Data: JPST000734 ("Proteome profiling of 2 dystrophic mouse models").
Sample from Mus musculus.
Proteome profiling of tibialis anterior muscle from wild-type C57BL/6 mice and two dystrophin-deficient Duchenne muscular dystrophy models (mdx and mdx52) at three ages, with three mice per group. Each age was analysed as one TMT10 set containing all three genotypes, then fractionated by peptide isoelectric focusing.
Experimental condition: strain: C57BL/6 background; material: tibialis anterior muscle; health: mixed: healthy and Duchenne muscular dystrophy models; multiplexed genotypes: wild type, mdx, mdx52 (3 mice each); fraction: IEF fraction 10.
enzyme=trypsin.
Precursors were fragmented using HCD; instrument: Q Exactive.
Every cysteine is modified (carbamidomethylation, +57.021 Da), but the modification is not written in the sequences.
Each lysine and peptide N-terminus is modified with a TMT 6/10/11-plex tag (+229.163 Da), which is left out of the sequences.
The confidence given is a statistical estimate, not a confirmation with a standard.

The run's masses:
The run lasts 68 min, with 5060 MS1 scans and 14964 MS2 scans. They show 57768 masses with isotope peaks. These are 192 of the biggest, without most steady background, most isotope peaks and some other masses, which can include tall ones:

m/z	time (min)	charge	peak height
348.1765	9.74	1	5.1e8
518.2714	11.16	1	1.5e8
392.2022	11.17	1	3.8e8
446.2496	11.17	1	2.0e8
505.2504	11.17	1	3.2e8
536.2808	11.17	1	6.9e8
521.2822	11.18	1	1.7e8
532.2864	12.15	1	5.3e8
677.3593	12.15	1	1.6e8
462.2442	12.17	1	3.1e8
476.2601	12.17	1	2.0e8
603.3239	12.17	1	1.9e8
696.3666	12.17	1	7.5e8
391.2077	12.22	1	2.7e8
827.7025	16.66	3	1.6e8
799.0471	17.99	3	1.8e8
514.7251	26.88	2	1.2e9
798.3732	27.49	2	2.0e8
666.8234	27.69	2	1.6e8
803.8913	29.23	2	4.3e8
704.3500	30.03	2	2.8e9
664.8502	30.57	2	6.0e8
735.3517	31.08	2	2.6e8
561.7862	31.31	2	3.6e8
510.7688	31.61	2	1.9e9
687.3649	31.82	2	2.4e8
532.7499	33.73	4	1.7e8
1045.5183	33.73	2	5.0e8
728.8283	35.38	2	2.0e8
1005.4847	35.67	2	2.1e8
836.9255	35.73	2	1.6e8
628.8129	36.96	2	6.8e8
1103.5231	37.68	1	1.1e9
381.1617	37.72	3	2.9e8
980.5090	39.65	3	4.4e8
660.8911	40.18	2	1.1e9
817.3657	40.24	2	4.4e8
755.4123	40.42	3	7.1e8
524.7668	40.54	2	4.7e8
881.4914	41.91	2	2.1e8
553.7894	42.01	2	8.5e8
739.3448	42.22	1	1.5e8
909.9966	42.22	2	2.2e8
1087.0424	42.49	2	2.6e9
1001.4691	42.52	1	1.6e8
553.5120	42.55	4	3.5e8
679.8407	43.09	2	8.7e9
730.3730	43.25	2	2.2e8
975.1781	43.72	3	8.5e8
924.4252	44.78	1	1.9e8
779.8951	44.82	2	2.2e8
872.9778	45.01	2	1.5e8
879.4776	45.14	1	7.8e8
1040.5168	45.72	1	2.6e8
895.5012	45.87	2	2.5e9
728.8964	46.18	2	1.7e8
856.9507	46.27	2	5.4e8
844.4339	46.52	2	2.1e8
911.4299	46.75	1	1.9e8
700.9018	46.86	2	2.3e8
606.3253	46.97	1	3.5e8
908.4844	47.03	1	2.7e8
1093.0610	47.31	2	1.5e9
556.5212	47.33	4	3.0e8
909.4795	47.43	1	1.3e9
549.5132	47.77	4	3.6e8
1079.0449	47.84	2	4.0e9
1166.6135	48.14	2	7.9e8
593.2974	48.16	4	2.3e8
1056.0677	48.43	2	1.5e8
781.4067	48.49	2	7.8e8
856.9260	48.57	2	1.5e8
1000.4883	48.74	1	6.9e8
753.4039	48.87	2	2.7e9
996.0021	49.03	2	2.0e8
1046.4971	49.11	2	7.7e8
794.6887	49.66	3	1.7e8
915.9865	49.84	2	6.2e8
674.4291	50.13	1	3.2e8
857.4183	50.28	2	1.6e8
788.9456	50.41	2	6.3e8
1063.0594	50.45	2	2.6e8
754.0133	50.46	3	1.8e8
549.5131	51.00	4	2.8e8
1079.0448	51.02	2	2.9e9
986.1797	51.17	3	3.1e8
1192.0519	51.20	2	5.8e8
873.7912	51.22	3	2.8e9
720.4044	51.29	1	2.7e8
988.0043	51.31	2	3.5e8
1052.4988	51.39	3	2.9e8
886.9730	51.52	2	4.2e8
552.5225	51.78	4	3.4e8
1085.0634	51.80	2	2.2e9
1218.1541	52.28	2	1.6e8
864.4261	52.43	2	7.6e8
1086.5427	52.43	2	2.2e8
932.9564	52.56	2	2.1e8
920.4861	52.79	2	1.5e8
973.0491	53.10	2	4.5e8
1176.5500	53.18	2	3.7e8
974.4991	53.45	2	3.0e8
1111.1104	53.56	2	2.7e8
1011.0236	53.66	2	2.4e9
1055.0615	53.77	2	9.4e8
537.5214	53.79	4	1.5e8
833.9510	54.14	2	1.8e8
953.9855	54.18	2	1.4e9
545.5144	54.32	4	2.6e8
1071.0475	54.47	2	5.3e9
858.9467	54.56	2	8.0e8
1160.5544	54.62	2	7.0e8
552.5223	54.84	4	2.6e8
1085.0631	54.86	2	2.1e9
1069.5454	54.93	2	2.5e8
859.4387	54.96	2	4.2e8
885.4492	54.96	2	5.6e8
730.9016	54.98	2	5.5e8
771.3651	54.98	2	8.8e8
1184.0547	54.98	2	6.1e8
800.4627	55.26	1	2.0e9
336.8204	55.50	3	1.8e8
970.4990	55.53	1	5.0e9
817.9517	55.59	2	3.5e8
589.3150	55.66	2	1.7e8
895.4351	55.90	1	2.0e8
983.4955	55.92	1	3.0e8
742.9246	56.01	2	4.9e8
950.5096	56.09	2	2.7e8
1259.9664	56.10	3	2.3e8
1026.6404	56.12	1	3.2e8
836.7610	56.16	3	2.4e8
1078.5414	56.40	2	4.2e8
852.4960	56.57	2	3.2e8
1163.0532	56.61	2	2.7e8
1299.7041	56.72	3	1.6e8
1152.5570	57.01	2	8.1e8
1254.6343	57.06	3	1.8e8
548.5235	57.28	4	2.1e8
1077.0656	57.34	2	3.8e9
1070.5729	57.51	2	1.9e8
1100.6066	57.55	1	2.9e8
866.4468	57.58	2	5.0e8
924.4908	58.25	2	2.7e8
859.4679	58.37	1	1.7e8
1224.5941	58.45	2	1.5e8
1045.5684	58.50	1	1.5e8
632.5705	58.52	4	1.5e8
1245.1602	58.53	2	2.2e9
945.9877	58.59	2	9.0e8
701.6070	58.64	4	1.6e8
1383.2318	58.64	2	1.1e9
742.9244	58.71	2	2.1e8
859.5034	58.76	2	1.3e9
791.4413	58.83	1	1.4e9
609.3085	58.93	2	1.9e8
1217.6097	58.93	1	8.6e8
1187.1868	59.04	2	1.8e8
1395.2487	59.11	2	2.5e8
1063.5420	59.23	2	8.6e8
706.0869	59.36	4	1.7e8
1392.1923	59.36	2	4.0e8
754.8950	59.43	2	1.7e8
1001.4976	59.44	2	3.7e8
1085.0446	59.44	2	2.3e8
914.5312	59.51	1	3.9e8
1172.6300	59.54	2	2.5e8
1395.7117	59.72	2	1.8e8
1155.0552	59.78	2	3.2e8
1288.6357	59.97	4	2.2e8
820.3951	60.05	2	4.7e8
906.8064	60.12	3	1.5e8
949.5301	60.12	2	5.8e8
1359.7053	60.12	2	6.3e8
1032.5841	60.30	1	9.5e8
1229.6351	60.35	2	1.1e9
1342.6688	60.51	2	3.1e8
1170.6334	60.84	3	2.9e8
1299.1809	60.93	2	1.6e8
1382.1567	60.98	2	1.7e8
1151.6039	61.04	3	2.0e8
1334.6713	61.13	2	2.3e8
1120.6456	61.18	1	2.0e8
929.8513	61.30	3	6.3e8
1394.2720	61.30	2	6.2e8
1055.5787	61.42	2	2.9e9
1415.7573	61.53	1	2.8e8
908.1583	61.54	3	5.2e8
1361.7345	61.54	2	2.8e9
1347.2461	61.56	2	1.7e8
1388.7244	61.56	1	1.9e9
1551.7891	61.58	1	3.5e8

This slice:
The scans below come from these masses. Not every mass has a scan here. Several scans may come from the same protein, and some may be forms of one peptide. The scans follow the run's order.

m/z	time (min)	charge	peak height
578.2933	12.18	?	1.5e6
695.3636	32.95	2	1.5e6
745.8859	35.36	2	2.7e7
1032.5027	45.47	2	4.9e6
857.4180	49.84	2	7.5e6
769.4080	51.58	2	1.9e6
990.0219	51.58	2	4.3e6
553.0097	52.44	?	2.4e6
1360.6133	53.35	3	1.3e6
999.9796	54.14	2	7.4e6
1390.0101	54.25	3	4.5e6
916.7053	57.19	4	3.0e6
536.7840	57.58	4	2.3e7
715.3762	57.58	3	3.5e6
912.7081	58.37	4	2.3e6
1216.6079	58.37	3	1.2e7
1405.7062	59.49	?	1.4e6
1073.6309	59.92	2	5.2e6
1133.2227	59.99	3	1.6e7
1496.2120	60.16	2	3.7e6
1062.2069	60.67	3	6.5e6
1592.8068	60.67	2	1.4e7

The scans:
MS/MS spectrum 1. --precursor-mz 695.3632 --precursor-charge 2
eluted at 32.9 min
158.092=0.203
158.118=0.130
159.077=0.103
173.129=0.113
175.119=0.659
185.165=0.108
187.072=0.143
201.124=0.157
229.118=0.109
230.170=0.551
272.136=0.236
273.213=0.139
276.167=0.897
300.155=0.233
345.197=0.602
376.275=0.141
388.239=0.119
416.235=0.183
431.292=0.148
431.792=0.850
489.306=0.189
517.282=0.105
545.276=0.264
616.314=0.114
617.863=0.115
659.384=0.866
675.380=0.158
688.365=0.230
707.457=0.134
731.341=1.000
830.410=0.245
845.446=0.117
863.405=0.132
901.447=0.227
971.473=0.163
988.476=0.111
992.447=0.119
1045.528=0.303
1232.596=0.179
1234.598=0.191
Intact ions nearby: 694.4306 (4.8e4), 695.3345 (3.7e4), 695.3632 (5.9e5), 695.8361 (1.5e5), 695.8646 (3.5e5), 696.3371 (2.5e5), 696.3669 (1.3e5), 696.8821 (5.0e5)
Best candidate: DAEADVASLNR
Assignment confidence: 0.99
Alternatives: none close
Interpreted peaks:
175.119  y1
659.384  y6
845.446  y8
1045.528  y10
345.197  b1
416.235  b2
545.276  b3
616.314  b4
731.341  b5
830.410  b6
901.447  b7
988.476  b8
158.092  y1-17
272.136  y2-17
388.239  a2
517.282  a3
159.077  int(AS)
173.129  int(SL-28)
187.072  int(AD)
201.124  int(SL)
230.170  cleaved tag

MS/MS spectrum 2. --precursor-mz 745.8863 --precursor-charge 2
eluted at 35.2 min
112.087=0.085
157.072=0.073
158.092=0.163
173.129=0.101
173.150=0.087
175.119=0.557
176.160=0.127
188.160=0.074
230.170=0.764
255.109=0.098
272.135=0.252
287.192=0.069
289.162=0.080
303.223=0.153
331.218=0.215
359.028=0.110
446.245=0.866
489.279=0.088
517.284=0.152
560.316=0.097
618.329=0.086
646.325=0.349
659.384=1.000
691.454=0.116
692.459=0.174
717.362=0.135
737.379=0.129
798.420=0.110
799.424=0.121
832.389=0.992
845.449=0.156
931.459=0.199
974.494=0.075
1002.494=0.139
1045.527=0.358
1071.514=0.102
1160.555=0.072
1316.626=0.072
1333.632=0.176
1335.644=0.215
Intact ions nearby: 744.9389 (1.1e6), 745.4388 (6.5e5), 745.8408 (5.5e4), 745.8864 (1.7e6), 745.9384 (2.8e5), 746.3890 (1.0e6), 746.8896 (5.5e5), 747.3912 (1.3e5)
Relative to scan 1, this peptide measures about 101.05 Da heavier. The peaks in common include that scan's y1, y6, y8 and y10. Moved by the same mass: scan 1's b1 to 446.245 (b2 here), b2 to 517.284 (b3 here), b3 to 646.325 (b4 here), b4 to 717.362 (b5 here), b5 to 832.389 (b6 here).
Best candidate: TDAEADVASLNR
Assignment confidence: 0.99
Alternatives: none close
Interpreted peaks:
175.119  y1
289.162  y2
489.279  y4
560.316  y5
659.384  y6
845.449  y8
974.494  y9
1045.527  y10
1160.555  y11
331.218  b1
446.245  b2
517.284  b3
646.325  b4
717.362  b5
832.389  b6
931.459  b7
1002.494  b8
158.092  y1-17
272.135  y2-17
1071.514  b9-18
303.223  a1
618.329  a4
737.379  precursor-17^2
112.087  immonium R-17
230.170  cleaved tag

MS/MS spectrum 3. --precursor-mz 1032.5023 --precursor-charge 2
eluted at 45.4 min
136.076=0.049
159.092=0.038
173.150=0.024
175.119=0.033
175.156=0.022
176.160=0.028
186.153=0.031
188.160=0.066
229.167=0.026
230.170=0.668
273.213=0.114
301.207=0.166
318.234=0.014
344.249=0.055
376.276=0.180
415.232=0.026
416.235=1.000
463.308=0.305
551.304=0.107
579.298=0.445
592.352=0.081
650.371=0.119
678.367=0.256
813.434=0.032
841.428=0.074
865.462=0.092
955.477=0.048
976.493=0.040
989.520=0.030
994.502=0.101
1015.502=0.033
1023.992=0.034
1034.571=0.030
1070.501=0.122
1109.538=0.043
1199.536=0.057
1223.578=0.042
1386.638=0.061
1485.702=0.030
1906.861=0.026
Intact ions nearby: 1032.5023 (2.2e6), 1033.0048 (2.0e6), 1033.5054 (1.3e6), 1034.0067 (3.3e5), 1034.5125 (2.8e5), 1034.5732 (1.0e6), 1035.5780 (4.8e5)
Best candidate: ADYVYNDEWSESK
Assignment confidence: 0.99
Alternatives: none close
Interpreted peaks:
376.276  y1
463.308  y2
592.352  y3
865.462  y5
994.502  y6
1109.538  y7
1223.578  y8
1386.638  y9
1485.702  y10
301.207  b1
416.235  b2
579.298  b3
678.367  b4
841.428  b5
955.477  b6
1070.501  b7
1199.536  b8
976.493  y6-18
273.213  a1
551.304  a3
650.371  a4
813.434  a5
1023.992  precursor-17^2
136.076  immonium Y
159.092  immonium W
230.170  cleaved tag

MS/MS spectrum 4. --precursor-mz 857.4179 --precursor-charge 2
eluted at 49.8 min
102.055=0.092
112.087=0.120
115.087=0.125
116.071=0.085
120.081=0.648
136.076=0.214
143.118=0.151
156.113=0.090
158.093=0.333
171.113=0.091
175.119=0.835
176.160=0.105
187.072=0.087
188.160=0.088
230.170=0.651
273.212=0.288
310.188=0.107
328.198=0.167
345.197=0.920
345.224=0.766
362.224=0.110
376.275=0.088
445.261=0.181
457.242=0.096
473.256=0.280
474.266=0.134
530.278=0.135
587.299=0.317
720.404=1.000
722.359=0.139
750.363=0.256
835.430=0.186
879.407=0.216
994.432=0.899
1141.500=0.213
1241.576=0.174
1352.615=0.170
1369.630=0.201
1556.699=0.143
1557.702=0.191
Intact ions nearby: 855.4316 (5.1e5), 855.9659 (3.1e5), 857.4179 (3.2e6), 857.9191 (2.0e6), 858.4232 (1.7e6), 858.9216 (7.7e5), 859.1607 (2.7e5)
Best candidate: DQGGYEDFVEGLR
Assignment confidence: 0.99
Alternatives: none close
Interpreted peaks:
175.119  y1
345.224  y3
474.266  y4
720.404  y6
835.430  y7
1241.576  y11
345.197  b1
473.256  b2
530.278  b3
587.299  b4
750.363  b5
879.407  b6
994.432  b7
1141.500  b8
158.093  y1-17
328.198  y3-17
457.242  y4-17
1352.615  y12-17
445.261  a2
143.118  int(GL-28)
171.113  int(GL)
187.072  int(EG)
102.055  immonium E
112.087  immonium R-17
120.081  immonium F
136.076  immonium Y
230.170  cleaved tag

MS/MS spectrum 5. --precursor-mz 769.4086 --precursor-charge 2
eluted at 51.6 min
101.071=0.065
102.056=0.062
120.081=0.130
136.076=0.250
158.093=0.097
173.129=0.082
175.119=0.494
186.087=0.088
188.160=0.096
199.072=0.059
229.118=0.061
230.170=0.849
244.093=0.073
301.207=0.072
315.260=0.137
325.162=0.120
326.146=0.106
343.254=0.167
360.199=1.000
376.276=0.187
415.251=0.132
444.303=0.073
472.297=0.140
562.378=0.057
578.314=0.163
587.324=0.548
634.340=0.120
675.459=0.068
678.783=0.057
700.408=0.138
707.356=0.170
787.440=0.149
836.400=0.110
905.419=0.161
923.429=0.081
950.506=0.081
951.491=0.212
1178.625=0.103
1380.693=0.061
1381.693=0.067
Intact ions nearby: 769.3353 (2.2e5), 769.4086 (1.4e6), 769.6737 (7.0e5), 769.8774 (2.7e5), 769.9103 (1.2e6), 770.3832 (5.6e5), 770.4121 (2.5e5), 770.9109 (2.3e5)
Best candidate: LEDLSYLDGQR
Assignment confidence: 0.99
Alternatives: none close
Interpreted peaks:
175.119  y1
360.199  y3
951.491  y8
343.254  b1
472.297  b2
587.324  b3
700.408  b4
787.440  b5
950.506  b6
1178.625  b8
158.093  y1-17
315.260  a1
444.303  a2
186.087  int(GQ)
229.118  int(DL)
101.071  immonium Q
102.056  immonium E
136.076  immonium Y
230.170  cleaved tag

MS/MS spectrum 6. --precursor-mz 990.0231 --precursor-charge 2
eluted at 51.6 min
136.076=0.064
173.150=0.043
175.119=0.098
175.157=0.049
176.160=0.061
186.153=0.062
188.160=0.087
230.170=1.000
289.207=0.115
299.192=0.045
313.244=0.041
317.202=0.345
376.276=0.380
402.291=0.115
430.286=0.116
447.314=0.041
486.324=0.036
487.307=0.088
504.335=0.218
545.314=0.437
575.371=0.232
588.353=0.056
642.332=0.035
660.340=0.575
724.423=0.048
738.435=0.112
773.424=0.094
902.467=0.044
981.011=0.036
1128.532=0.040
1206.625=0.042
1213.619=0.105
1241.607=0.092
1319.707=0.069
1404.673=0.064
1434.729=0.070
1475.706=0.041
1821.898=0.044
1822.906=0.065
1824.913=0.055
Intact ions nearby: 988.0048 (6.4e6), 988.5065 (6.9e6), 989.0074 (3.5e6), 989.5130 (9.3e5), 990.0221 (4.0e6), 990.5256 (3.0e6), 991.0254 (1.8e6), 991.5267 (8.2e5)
Best candidate: SIDDLED(-h2o)ELYAQK
Assignment confidence: 0.80
Alternatives: SIDDLEDE(-h2o)LYAQK, probability 0.10
Localization is not certain.
Interpreted peaks, taking the likeliest candidate:
376.276  y1
504.335  y2
575.371  y3
738.435  y4
1206.625  y8
1319.707  y9
1434.729  y10
317.202  b1
430.286  b2
545.314  b3
660.340  b4
773.424  b5
902.467  b6
1128.532  b8
1241.607  b9
1404.673  b10
1475.706  b11
486.324  y2-18
487.307  y2-17
642.332  b4-18
289.207  a1
402.291  a2
1213.619  a9
981.011  precursor-18^2
136.076  immonium Y
230.170  cleaved tag

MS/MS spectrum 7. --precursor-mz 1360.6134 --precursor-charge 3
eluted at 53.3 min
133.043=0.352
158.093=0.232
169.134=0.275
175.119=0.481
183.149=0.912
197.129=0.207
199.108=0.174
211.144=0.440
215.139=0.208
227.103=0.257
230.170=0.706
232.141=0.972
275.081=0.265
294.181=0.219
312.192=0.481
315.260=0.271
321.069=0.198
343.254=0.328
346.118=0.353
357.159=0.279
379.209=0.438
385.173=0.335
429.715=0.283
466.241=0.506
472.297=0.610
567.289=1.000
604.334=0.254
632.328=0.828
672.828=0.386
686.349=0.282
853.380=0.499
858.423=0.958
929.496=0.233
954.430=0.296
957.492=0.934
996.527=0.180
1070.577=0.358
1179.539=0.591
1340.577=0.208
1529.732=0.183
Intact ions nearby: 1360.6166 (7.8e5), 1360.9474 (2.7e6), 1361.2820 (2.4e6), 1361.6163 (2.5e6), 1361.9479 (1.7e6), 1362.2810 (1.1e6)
Best candidate: IECPEVLNCANPITPTGECCPVCPQTGGGDTSFGR
Assignment confidence: 0.90
Alternatives: none close
Interpreted peaks:
175.119  y1
232.141  y2
379.209  y3
466.241  y4
567.289  y5
853.380  y9
954.430  y10
1179.539  y12
343.254  b1
472.297  b2
632.328  b3
858.423  b5
957.492  b6
1070.577  b7
1529.732  b11
158.093  y1-17
315.260  a1
604.334  a3
929.496  a6
169.134  int(PV-28)
183.149  int(PI-28)
197.129  int(PV)
199.108  int(TP)
211.144  int(PI)
215.139  int(IT)
227.103  int(PE)
275.081  int(NC)
294.181  int(PIT-18)
312.192  int(PIT)
321.069  int(CC)
346.118  int(NCA)
357.159  int(CPV)
385.173  int(PTGE)
133.043  immonium C(cam)
230.170  cleaved tag

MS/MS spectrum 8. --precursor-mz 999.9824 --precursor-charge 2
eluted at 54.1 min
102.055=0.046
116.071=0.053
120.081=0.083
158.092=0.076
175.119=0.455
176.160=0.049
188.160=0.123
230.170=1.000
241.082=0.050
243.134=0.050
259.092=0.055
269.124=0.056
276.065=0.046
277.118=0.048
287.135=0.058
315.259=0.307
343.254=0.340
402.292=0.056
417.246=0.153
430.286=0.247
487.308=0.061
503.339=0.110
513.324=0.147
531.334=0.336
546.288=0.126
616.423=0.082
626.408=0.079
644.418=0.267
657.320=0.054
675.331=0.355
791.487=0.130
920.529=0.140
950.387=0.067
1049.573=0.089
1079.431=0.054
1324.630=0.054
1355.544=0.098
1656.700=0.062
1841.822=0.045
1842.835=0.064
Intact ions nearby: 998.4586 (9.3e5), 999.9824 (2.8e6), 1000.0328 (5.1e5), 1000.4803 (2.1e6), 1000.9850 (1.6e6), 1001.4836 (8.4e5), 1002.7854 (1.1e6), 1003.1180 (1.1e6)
Best candidate: LSTIFEECDEELER
Assignment confidence: 0.99
Alternatives: none close
Interpreted peaks:
175.119  y1
417.246  y3
546.288  y4
675.331  y5
950.387  y7
1079.431  y8
1355.544  y10
1656.700  y13
343.254  b1
430.286  b2
531.334  b3
644.418  b4
791.487  b5
920.529  b6
1049.573  b7
1324.630  b9
158.092  y1-17
287.135  y2-17
657.320  y5-18
513.324  b3-18
626.408  b4-18
315.259  a1
402.292  a2
503.339  a3
616.423  a4
241.082  int(EE-18)
243.134  int(EL)
259.092  int(EE)
276.065  int(CD)
277.118  int(FE)
102.055  immonium E
120.081  immonium F
230.170  cleaved tag

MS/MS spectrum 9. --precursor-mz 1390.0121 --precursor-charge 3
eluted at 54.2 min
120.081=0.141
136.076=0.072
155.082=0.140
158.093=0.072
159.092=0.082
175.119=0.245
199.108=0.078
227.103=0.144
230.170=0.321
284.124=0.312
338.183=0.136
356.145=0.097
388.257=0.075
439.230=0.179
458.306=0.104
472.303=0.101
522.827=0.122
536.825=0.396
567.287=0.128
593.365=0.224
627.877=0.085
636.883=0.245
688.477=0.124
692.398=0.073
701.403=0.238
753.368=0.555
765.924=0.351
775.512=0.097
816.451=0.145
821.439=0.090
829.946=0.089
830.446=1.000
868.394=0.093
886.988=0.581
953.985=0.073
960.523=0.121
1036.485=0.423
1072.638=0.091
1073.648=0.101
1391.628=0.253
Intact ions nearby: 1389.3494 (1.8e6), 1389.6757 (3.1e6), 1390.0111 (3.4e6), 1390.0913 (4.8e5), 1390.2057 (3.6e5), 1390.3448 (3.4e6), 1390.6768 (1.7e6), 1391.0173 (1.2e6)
Best candidate: TKSPAELSEEELFLSADEGPGEPEEPADWQTYR isolated at M+2
Assignment confidence: 0.99
Alternatives: none close
Interpreted peaks:
175.119  y1
338.183  y2
439.230  y3
567.287  y4
753.368  y5
868.394  y6
1036.485  y8
1391.628  y11
688.477  b2
775.512  b3
388.257  b3^2
472.303  b5^2
1072.638  b6
536.825  b6^2
593.365  b7^2
636.883  b8^2
701.403  b9^2
765.924  b10^2
830.446  b11^2
886.988  b12^2
960.523  b13^2
158.093  y1-17
627.877  b8-18^2
692.398  b9-18^2
821.439  b11-18^2
155.082  int(GP)
199.108  int(EP-28)
227.103  int(EP)
284.124  int(EGP)
356.145  int(EPE)
120.081  immonium F
136.076  immonium Y
159.092  immonium W
230.170  cleaved tag
1073.648  b6+i

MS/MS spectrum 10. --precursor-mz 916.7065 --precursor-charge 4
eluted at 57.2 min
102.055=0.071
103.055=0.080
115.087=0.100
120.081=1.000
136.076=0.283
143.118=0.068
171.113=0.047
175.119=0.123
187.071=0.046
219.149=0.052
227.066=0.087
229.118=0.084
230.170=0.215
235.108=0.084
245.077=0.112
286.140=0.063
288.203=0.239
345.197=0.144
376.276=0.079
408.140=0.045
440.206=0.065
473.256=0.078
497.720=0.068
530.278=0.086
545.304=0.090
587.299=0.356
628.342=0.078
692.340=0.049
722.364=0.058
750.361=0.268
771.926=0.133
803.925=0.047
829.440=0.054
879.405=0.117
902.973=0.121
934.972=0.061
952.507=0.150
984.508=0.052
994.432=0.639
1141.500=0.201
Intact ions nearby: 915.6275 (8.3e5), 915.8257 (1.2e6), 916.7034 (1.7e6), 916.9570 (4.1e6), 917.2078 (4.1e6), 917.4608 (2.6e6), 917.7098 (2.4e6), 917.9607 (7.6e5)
Best candidate: DQGGYEDFVEGLRVFDKEGNGTVM(ox)GAELR isolated at M+1
Assignment confidence: 0.70
Alternatives: DQGGYEDFVEGLRVFDKEGN(deam)GTVM(ox)GAELR, probability 0.20
Either deamidation, or the instrument picked a heavier isotope.
Interpreted peaks, taking the likeliest candidate:
175.119  y1
288.203  y2
545.304  y5
692.340  y6
803.925  y13^2
934.972  y15^2
984.508  y16^2
345.197  b1
473.256  b2
530.278  b3
587.299  b4
750.361  b5
879.405  b6
994.432  b7
1141.500  b8
628.342  y6-64
771.926  y13-64^2
902.973  y15-64^2
952.507  y16-64^2
722.364  a5
143.118  int(GL-28)
171.113  int(GL)
187.071  int(EG)
227.066  int(ED-18)
229.118  int(VE)
245.077  int(ED)
286.140  int(VEG)
408.140  int(YED)
102.055  immonium E
120.081  immonium F
136.076  immonium Y
230.170  cleaved tag

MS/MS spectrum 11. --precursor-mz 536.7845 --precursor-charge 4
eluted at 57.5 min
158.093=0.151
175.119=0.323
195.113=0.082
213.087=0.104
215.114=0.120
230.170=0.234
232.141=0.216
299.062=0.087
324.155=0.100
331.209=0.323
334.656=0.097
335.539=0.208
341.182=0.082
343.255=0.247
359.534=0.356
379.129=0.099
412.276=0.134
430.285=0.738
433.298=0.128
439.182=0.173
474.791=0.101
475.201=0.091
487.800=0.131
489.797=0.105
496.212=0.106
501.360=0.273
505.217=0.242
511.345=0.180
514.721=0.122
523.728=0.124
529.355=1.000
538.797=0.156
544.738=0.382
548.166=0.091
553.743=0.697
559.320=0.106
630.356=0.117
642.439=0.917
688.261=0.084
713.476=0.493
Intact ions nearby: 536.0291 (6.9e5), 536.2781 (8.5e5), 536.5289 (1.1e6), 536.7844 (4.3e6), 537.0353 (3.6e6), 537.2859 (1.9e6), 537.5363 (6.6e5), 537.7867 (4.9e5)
Best candidate: LSVLALPDPPEDAEVVGR + a calcium ion in place of two protons (+37.947 Da) (site open)
Assignment confidence: 0.90
Alternatives: none close
Interpreted peaks:
175.119  y1
232.141  y2
331.209  y3
559.320  y5
630.356  y6
505.217  y9^2
553.743  y10^2
343.255  b1
430.285  b2
529.355  b3
642.439  b4
713.476  b5
158.093  y1-17
215.114  y2-17
496.212  y9-18^2
544.738  y10-18^2
412.276  b2-18
511.345  b3-18
501.360  a3
195.113  int(PP)
213.087  int(PD)
324.155  int(PPE)
439.182  int(DPPE)
548.166  int(PPED(ca)A)
230.170  cleaved tag

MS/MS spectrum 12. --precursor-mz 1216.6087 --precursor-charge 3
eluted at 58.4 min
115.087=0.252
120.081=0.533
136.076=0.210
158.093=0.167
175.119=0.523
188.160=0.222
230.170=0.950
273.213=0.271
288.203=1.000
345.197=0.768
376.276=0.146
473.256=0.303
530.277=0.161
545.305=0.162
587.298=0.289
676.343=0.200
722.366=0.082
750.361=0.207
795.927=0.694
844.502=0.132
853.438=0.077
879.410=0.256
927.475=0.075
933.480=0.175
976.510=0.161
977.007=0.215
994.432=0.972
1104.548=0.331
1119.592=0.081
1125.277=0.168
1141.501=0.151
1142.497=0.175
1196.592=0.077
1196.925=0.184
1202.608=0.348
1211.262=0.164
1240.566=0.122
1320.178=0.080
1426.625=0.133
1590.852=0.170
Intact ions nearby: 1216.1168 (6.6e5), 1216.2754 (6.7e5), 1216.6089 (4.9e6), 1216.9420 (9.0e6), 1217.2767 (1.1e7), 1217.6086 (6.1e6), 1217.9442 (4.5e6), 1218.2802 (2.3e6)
Best candidate: DQGGYEDFVEGLRVFDKEGNGTVMGAELR isolated at M+1
Assignment confidence: 0.98
Alternatives: none close
Interpreted peaks:
175.119  y1
288.203  y2
545.305  y5
676.343  y6
933.480  y9
1104.548  y11
1590.852  y13
795.927  y13^2
853.438  y14^2
976.510  y16^2
345.197  b1
473.256  b2
530.277  b3
587.298  b4
750.361  b5
879.410  b6
994.432  b7
1141.501  b8
1240.566  b9
1426.625  b11
158.093  y1-17
722.366  a5
120.081  immonium F
136.076  immonium Y
230.170  cleaved tag
977.007  y16^2+i
1142.497  b8+i

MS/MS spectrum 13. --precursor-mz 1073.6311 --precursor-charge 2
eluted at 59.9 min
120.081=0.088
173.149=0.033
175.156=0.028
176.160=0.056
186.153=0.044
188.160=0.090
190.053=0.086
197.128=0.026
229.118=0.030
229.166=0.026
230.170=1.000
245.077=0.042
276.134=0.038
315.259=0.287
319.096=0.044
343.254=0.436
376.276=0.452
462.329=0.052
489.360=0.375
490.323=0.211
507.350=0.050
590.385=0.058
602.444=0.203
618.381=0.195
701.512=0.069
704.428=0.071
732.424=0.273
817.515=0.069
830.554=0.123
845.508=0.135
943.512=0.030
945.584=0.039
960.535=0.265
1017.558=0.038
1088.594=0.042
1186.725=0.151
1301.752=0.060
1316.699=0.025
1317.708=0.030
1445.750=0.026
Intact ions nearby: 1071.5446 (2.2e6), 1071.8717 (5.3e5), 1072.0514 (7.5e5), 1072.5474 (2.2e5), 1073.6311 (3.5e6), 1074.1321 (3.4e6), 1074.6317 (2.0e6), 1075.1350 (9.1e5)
Best candidate: no confident match

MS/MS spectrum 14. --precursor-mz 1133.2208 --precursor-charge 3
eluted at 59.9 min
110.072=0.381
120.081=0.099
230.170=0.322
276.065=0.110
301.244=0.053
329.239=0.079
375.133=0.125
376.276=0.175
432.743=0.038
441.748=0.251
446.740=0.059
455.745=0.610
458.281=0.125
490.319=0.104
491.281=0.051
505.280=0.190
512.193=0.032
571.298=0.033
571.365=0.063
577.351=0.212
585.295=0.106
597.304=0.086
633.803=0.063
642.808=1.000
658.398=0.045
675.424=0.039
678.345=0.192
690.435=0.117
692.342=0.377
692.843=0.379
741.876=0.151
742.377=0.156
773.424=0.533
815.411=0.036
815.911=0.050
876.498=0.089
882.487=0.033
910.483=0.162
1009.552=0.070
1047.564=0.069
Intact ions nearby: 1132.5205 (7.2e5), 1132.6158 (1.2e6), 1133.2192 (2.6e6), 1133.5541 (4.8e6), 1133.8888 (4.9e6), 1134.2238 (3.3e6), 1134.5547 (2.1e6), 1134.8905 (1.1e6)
Best candidate: VELSDHVCDVVFALFDCDGNGELSNK
Assignment confidence: 0.99
Alternatives: none close
Interpreted peaks:
376.276  y1
490.319  y2
577.351  y3
690.435  y4
876.498  y6
1047.564  y8
329.239  b1
458.281  b2
571.365  b3
658.398  b4
773.424  b5
910.483  b6
455.745  b6^2
1009.552  b7
505.280  b7^2
585.295  b8^2
642.808  b9^2
692.342  b10^2
741.876  b11^2
815.411  b12^2
446.740  b6-18^2
633.803  b9-18^2
301.244  a1
882.487  a6
276.065  int(CD)
375.133  int(VCD)
512.193  int(DHVC)
110.072  immonium H
120.081  immonium F
230.170  cleaved tag
692.843  b10^2+i
742.377  b11^2+i
815.911  b12^2+i

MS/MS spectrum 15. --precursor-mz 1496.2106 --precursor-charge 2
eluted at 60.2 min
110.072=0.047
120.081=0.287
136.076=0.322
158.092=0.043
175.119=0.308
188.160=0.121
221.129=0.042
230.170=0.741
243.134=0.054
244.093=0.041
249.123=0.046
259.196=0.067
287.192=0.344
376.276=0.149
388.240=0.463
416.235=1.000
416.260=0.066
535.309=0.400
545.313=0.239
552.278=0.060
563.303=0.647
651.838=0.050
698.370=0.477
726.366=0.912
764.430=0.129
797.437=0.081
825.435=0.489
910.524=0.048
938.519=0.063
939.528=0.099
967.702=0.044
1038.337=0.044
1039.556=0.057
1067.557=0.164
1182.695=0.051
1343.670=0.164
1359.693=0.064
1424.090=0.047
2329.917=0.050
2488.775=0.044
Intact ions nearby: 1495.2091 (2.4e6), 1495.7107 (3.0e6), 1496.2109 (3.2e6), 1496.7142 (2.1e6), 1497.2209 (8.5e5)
Best candidate: GEFYVIEYAACDATYN(deam)EIVTFER isolated at M+1
Assignment confidence: 0.55
Alternatives: GEFYVIEYAACDATYNEIVTFER isolated at M+2, probability 0.35
Either deamidation, or the instrument picked a heavier isotope.
Interpreted peaks, taking the likeliest candidate:
175.119  y1
552.278  y4
764.430  y6
287.192  b1
416.235  b2
563.303  b3
726.366  b4
825.435  b5
938.519  b6
1067.557  b7
158.092  y1-17
259.196  a1
388.240  a2
535.309  a3
698.370  a4
797.437  a5
910.524  a6
221.129  int(TF-28)
243.134  int(IE)
249.123  int(TF)
120.081  immonium F
136.076  immonium Y
230.170  cleaved tag
939.528  b6+i

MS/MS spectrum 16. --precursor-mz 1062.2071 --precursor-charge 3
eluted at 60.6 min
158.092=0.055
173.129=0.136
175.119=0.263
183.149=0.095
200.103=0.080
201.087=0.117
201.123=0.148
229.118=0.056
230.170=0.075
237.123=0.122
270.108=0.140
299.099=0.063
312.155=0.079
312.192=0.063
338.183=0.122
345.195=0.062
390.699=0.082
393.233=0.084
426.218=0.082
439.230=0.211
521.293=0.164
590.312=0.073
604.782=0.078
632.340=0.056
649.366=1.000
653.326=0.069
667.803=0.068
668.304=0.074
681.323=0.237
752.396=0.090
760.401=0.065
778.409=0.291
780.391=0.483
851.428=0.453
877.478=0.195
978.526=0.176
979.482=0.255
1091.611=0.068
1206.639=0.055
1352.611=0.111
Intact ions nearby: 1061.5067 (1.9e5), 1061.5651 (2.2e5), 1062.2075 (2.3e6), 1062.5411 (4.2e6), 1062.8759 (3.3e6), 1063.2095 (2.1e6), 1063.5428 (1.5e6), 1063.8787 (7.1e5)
Best candidate: YQCVAQNDSGIAESILDLTVEPITYR
Assignment confidence: 0.99
Alternatives: none close
Interpreted peaks:
175.119  y1
338.183  y2
439.230  y3
649.366  y5
778.409  y6
877.478  y7
978.526  y8
1091.611  y9
1206.639  y10
393.233  b1
521.293  b2
681.323  b3
780.391  b4
851.428  b5
979.482  b6
1352.611  b10
158.092  y1-17
632.340  y5-17
760.401  y6-18
653.326  a3
752.396  a4
173.129  int(SI-28)
200.103  int(AQ)
201.087  int(AE)
201.123  int(SI)
229.118  int(LD)
312.192  int(PIT)
230.170  cleaved tag

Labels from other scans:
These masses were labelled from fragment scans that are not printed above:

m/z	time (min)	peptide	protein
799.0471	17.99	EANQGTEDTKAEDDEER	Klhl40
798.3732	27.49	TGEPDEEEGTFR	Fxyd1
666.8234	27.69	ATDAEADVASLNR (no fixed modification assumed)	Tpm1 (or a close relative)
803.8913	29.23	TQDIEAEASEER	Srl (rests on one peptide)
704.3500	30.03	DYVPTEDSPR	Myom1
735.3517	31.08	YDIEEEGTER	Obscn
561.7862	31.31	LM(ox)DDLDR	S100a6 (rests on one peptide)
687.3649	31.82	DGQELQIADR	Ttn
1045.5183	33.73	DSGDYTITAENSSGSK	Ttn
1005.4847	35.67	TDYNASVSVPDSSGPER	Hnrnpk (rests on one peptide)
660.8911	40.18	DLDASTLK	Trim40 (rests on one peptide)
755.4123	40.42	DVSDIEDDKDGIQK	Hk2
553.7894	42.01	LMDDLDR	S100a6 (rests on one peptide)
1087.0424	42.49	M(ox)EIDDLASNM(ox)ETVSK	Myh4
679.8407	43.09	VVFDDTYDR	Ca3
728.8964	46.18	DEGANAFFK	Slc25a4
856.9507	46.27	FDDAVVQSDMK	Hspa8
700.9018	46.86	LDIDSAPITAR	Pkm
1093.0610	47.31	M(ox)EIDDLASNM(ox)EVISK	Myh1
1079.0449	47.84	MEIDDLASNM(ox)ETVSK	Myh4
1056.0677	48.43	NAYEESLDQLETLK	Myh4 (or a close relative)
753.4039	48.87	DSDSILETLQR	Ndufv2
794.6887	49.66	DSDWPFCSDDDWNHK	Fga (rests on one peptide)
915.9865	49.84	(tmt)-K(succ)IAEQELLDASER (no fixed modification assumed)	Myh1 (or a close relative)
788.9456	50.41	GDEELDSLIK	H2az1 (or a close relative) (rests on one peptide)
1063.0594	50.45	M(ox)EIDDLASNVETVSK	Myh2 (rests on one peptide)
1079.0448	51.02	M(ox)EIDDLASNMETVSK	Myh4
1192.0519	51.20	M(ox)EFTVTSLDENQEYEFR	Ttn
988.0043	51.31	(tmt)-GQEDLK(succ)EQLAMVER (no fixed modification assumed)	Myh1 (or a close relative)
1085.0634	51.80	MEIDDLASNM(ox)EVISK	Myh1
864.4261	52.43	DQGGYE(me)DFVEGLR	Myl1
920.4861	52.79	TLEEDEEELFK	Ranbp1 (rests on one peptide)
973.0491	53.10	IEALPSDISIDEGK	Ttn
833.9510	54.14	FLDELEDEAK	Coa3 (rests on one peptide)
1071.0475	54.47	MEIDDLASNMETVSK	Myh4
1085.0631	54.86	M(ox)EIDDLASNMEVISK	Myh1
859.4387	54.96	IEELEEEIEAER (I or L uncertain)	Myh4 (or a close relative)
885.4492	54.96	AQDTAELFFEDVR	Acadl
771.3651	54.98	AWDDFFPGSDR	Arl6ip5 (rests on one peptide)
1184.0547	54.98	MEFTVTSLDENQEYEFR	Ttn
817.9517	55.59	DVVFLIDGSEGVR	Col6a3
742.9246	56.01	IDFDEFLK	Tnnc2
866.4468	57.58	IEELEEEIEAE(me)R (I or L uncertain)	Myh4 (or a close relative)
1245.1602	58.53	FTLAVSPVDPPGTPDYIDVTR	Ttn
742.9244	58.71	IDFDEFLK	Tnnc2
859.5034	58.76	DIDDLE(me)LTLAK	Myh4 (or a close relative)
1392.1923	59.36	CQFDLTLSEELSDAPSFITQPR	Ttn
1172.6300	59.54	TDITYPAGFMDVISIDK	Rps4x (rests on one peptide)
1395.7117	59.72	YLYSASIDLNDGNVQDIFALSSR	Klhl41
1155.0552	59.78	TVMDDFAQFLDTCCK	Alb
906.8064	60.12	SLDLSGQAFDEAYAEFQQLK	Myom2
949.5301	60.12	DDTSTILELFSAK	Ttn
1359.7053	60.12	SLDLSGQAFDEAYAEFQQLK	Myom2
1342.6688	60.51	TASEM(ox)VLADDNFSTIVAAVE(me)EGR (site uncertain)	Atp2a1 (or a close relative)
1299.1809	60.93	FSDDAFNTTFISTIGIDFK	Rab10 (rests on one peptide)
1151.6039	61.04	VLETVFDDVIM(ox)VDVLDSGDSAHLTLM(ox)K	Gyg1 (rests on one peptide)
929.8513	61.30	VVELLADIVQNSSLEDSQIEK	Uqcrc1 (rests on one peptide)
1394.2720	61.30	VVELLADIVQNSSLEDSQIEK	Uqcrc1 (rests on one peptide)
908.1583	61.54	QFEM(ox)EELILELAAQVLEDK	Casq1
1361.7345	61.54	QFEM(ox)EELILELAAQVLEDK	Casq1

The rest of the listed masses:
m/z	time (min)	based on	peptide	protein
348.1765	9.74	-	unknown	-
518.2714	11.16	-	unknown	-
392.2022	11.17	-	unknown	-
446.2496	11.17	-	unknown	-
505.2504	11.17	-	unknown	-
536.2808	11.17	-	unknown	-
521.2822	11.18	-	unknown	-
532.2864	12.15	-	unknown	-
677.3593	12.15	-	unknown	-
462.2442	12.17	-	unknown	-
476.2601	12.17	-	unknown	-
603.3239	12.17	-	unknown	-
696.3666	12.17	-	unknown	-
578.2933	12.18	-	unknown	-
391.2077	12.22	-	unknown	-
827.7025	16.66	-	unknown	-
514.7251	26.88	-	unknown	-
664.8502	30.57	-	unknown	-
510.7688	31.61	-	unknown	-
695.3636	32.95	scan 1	DAEADVASLNR	Tpm1 (or a close relative)
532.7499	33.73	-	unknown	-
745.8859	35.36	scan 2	TDAEADVASLNR	Tpm1 (or a close relative)
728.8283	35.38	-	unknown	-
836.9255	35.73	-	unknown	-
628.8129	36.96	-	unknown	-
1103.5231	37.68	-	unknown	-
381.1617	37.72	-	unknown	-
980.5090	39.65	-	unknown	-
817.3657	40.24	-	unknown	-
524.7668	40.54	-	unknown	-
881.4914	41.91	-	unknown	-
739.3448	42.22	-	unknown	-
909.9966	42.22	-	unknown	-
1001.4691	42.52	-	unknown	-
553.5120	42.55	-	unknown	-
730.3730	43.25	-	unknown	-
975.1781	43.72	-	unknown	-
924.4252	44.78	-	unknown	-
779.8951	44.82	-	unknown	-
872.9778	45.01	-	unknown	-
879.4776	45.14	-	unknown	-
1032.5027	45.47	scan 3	ADYVYNDEWSESK	Ttn
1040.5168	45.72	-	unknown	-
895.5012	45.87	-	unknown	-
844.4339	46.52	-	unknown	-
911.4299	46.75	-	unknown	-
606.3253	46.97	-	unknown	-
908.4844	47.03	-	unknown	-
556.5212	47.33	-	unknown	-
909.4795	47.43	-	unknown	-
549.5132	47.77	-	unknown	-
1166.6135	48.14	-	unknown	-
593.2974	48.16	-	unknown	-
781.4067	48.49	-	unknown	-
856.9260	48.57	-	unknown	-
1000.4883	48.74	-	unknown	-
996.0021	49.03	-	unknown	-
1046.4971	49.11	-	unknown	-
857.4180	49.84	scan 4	DQGGYEDFVEGLR	Myl1
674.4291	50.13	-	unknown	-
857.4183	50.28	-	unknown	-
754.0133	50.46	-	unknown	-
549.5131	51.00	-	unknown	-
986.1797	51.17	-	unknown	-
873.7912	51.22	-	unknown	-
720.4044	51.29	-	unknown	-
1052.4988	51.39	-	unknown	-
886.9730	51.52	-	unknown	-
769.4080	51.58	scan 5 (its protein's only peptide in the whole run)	LEDLSYLDGQR	Tanc1 (rests on one peptide)
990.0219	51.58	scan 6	SIDDLED(-h2o)ELYAQK (site uncertain)	Tpm1
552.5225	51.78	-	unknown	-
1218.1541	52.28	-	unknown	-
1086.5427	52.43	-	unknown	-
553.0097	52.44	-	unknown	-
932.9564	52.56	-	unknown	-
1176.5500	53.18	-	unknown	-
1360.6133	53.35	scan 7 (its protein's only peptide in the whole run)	IECPEVLNCANPITPTGECCPVCPQTGGGDTSFGR	Col5a2 (rests on one peptide)
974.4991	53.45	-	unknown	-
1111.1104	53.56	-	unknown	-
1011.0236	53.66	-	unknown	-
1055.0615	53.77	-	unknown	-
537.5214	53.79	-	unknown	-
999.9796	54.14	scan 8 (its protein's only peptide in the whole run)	LSTIFEECDEELER	Skt (rests on one peptide)
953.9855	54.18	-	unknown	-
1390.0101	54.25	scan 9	TKSPAELSEEELFLSADEGPGEPEEPADWQTYR isolated at M+2	Obscn
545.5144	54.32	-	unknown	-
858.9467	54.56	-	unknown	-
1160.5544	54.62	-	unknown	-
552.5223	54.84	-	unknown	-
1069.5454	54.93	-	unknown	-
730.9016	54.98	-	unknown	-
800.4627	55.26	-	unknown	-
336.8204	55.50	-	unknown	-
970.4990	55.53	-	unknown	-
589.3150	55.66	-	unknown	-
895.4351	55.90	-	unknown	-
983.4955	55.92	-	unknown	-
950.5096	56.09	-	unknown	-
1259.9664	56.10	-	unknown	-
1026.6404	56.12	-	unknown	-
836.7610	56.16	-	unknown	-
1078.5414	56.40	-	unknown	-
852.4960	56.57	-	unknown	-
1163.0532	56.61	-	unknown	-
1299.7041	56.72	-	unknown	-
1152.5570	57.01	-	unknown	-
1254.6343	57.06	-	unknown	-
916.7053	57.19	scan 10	DQGGYEDFVEGLRVFDKEGNGTVM(ox)GAELR isolated at M+1 (uncertain)	Myl1
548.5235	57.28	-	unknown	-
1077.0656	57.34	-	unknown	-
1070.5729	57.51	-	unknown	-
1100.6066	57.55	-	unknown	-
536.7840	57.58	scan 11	LSVLALPDPPEDAEVVGR with a calcium ion in place of two protons (+37.947 Da) (unlocalised)	Obscn
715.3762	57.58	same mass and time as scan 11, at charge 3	LSVLALPDPPEDAEVVGR and a calcium ion in place of two protons (+37.947 Da), position not fixed by the fragments	Obscn
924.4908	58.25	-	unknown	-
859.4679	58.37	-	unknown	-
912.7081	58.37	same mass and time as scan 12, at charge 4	DQGGYEDFVEGLRVFDKEGNGTVMGAELR isolated at M+1	Myl1
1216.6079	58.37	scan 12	DQGGYEDFVEGLRVFDKEGNGTVMGAELR isolated at M+1	Myl1
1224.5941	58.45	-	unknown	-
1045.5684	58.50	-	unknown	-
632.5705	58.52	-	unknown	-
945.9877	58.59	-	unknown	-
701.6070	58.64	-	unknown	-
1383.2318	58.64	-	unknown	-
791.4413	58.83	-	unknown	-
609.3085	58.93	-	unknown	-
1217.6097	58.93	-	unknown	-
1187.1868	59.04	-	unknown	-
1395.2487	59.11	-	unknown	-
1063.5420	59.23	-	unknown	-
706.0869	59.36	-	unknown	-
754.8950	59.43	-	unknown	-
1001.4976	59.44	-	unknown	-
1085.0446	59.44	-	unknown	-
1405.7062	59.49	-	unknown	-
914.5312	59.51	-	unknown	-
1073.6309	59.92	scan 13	unknown	-
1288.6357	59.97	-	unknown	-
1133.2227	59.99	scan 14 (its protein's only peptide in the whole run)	VELSDHVCDVVFALFDCDGNGELSNK	Micu1 (rests on one peptide)
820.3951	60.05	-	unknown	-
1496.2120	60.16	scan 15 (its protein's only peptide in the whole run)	GEFYVIEYAACDATYN(deam)EIVTFER isolated at M+1 (uncertain)	Fxr1 (rests on one peptide)
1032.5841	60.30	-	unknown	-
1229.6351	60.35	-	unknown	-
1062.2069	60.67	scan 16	YQCVAQNDSGIAESILDLTVEPITYR	Ttn
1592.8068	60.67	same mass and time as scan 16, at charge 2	YQCVAQNDSGIAESILDLTVEPITYR	Ttn
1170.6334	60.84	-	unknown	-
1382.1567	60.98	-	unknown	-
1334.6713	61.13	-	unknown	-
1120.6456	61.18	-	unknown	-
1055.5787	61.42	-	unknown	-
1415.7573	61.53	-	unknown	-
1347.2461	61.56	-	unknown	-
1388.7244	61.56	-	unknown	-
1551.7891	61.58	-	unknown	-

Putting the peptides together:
- Scans 1, 2 and 6: 3 peptides of Tropomyosin alpha-1 chain (Tpm1, P58771). These scans cover residues 79-90 and 252-264 of its 284 residues. 2 of the peptides could also come from a close relative.
- Scans 3 and 16: 2 peptides of Isoform 3 of Titin (Ttn, A2ASS6-3). These scans cover residues 3627-3639 and 4185-4210 of its 5508 residues.
- Scans 4, 10 and 12: 2 peptides of Myosin light chain 1/3, skeletal muscle isoform (Myl1, P05977). These scans cover residues 119-147 of its 188 residues.
- Scans 9 and 11: 2 peptides of Obscurin (Obscn, A2AAJ9). These scans cover residues 5463-5480 and 5969-6001 of its 8886 residues.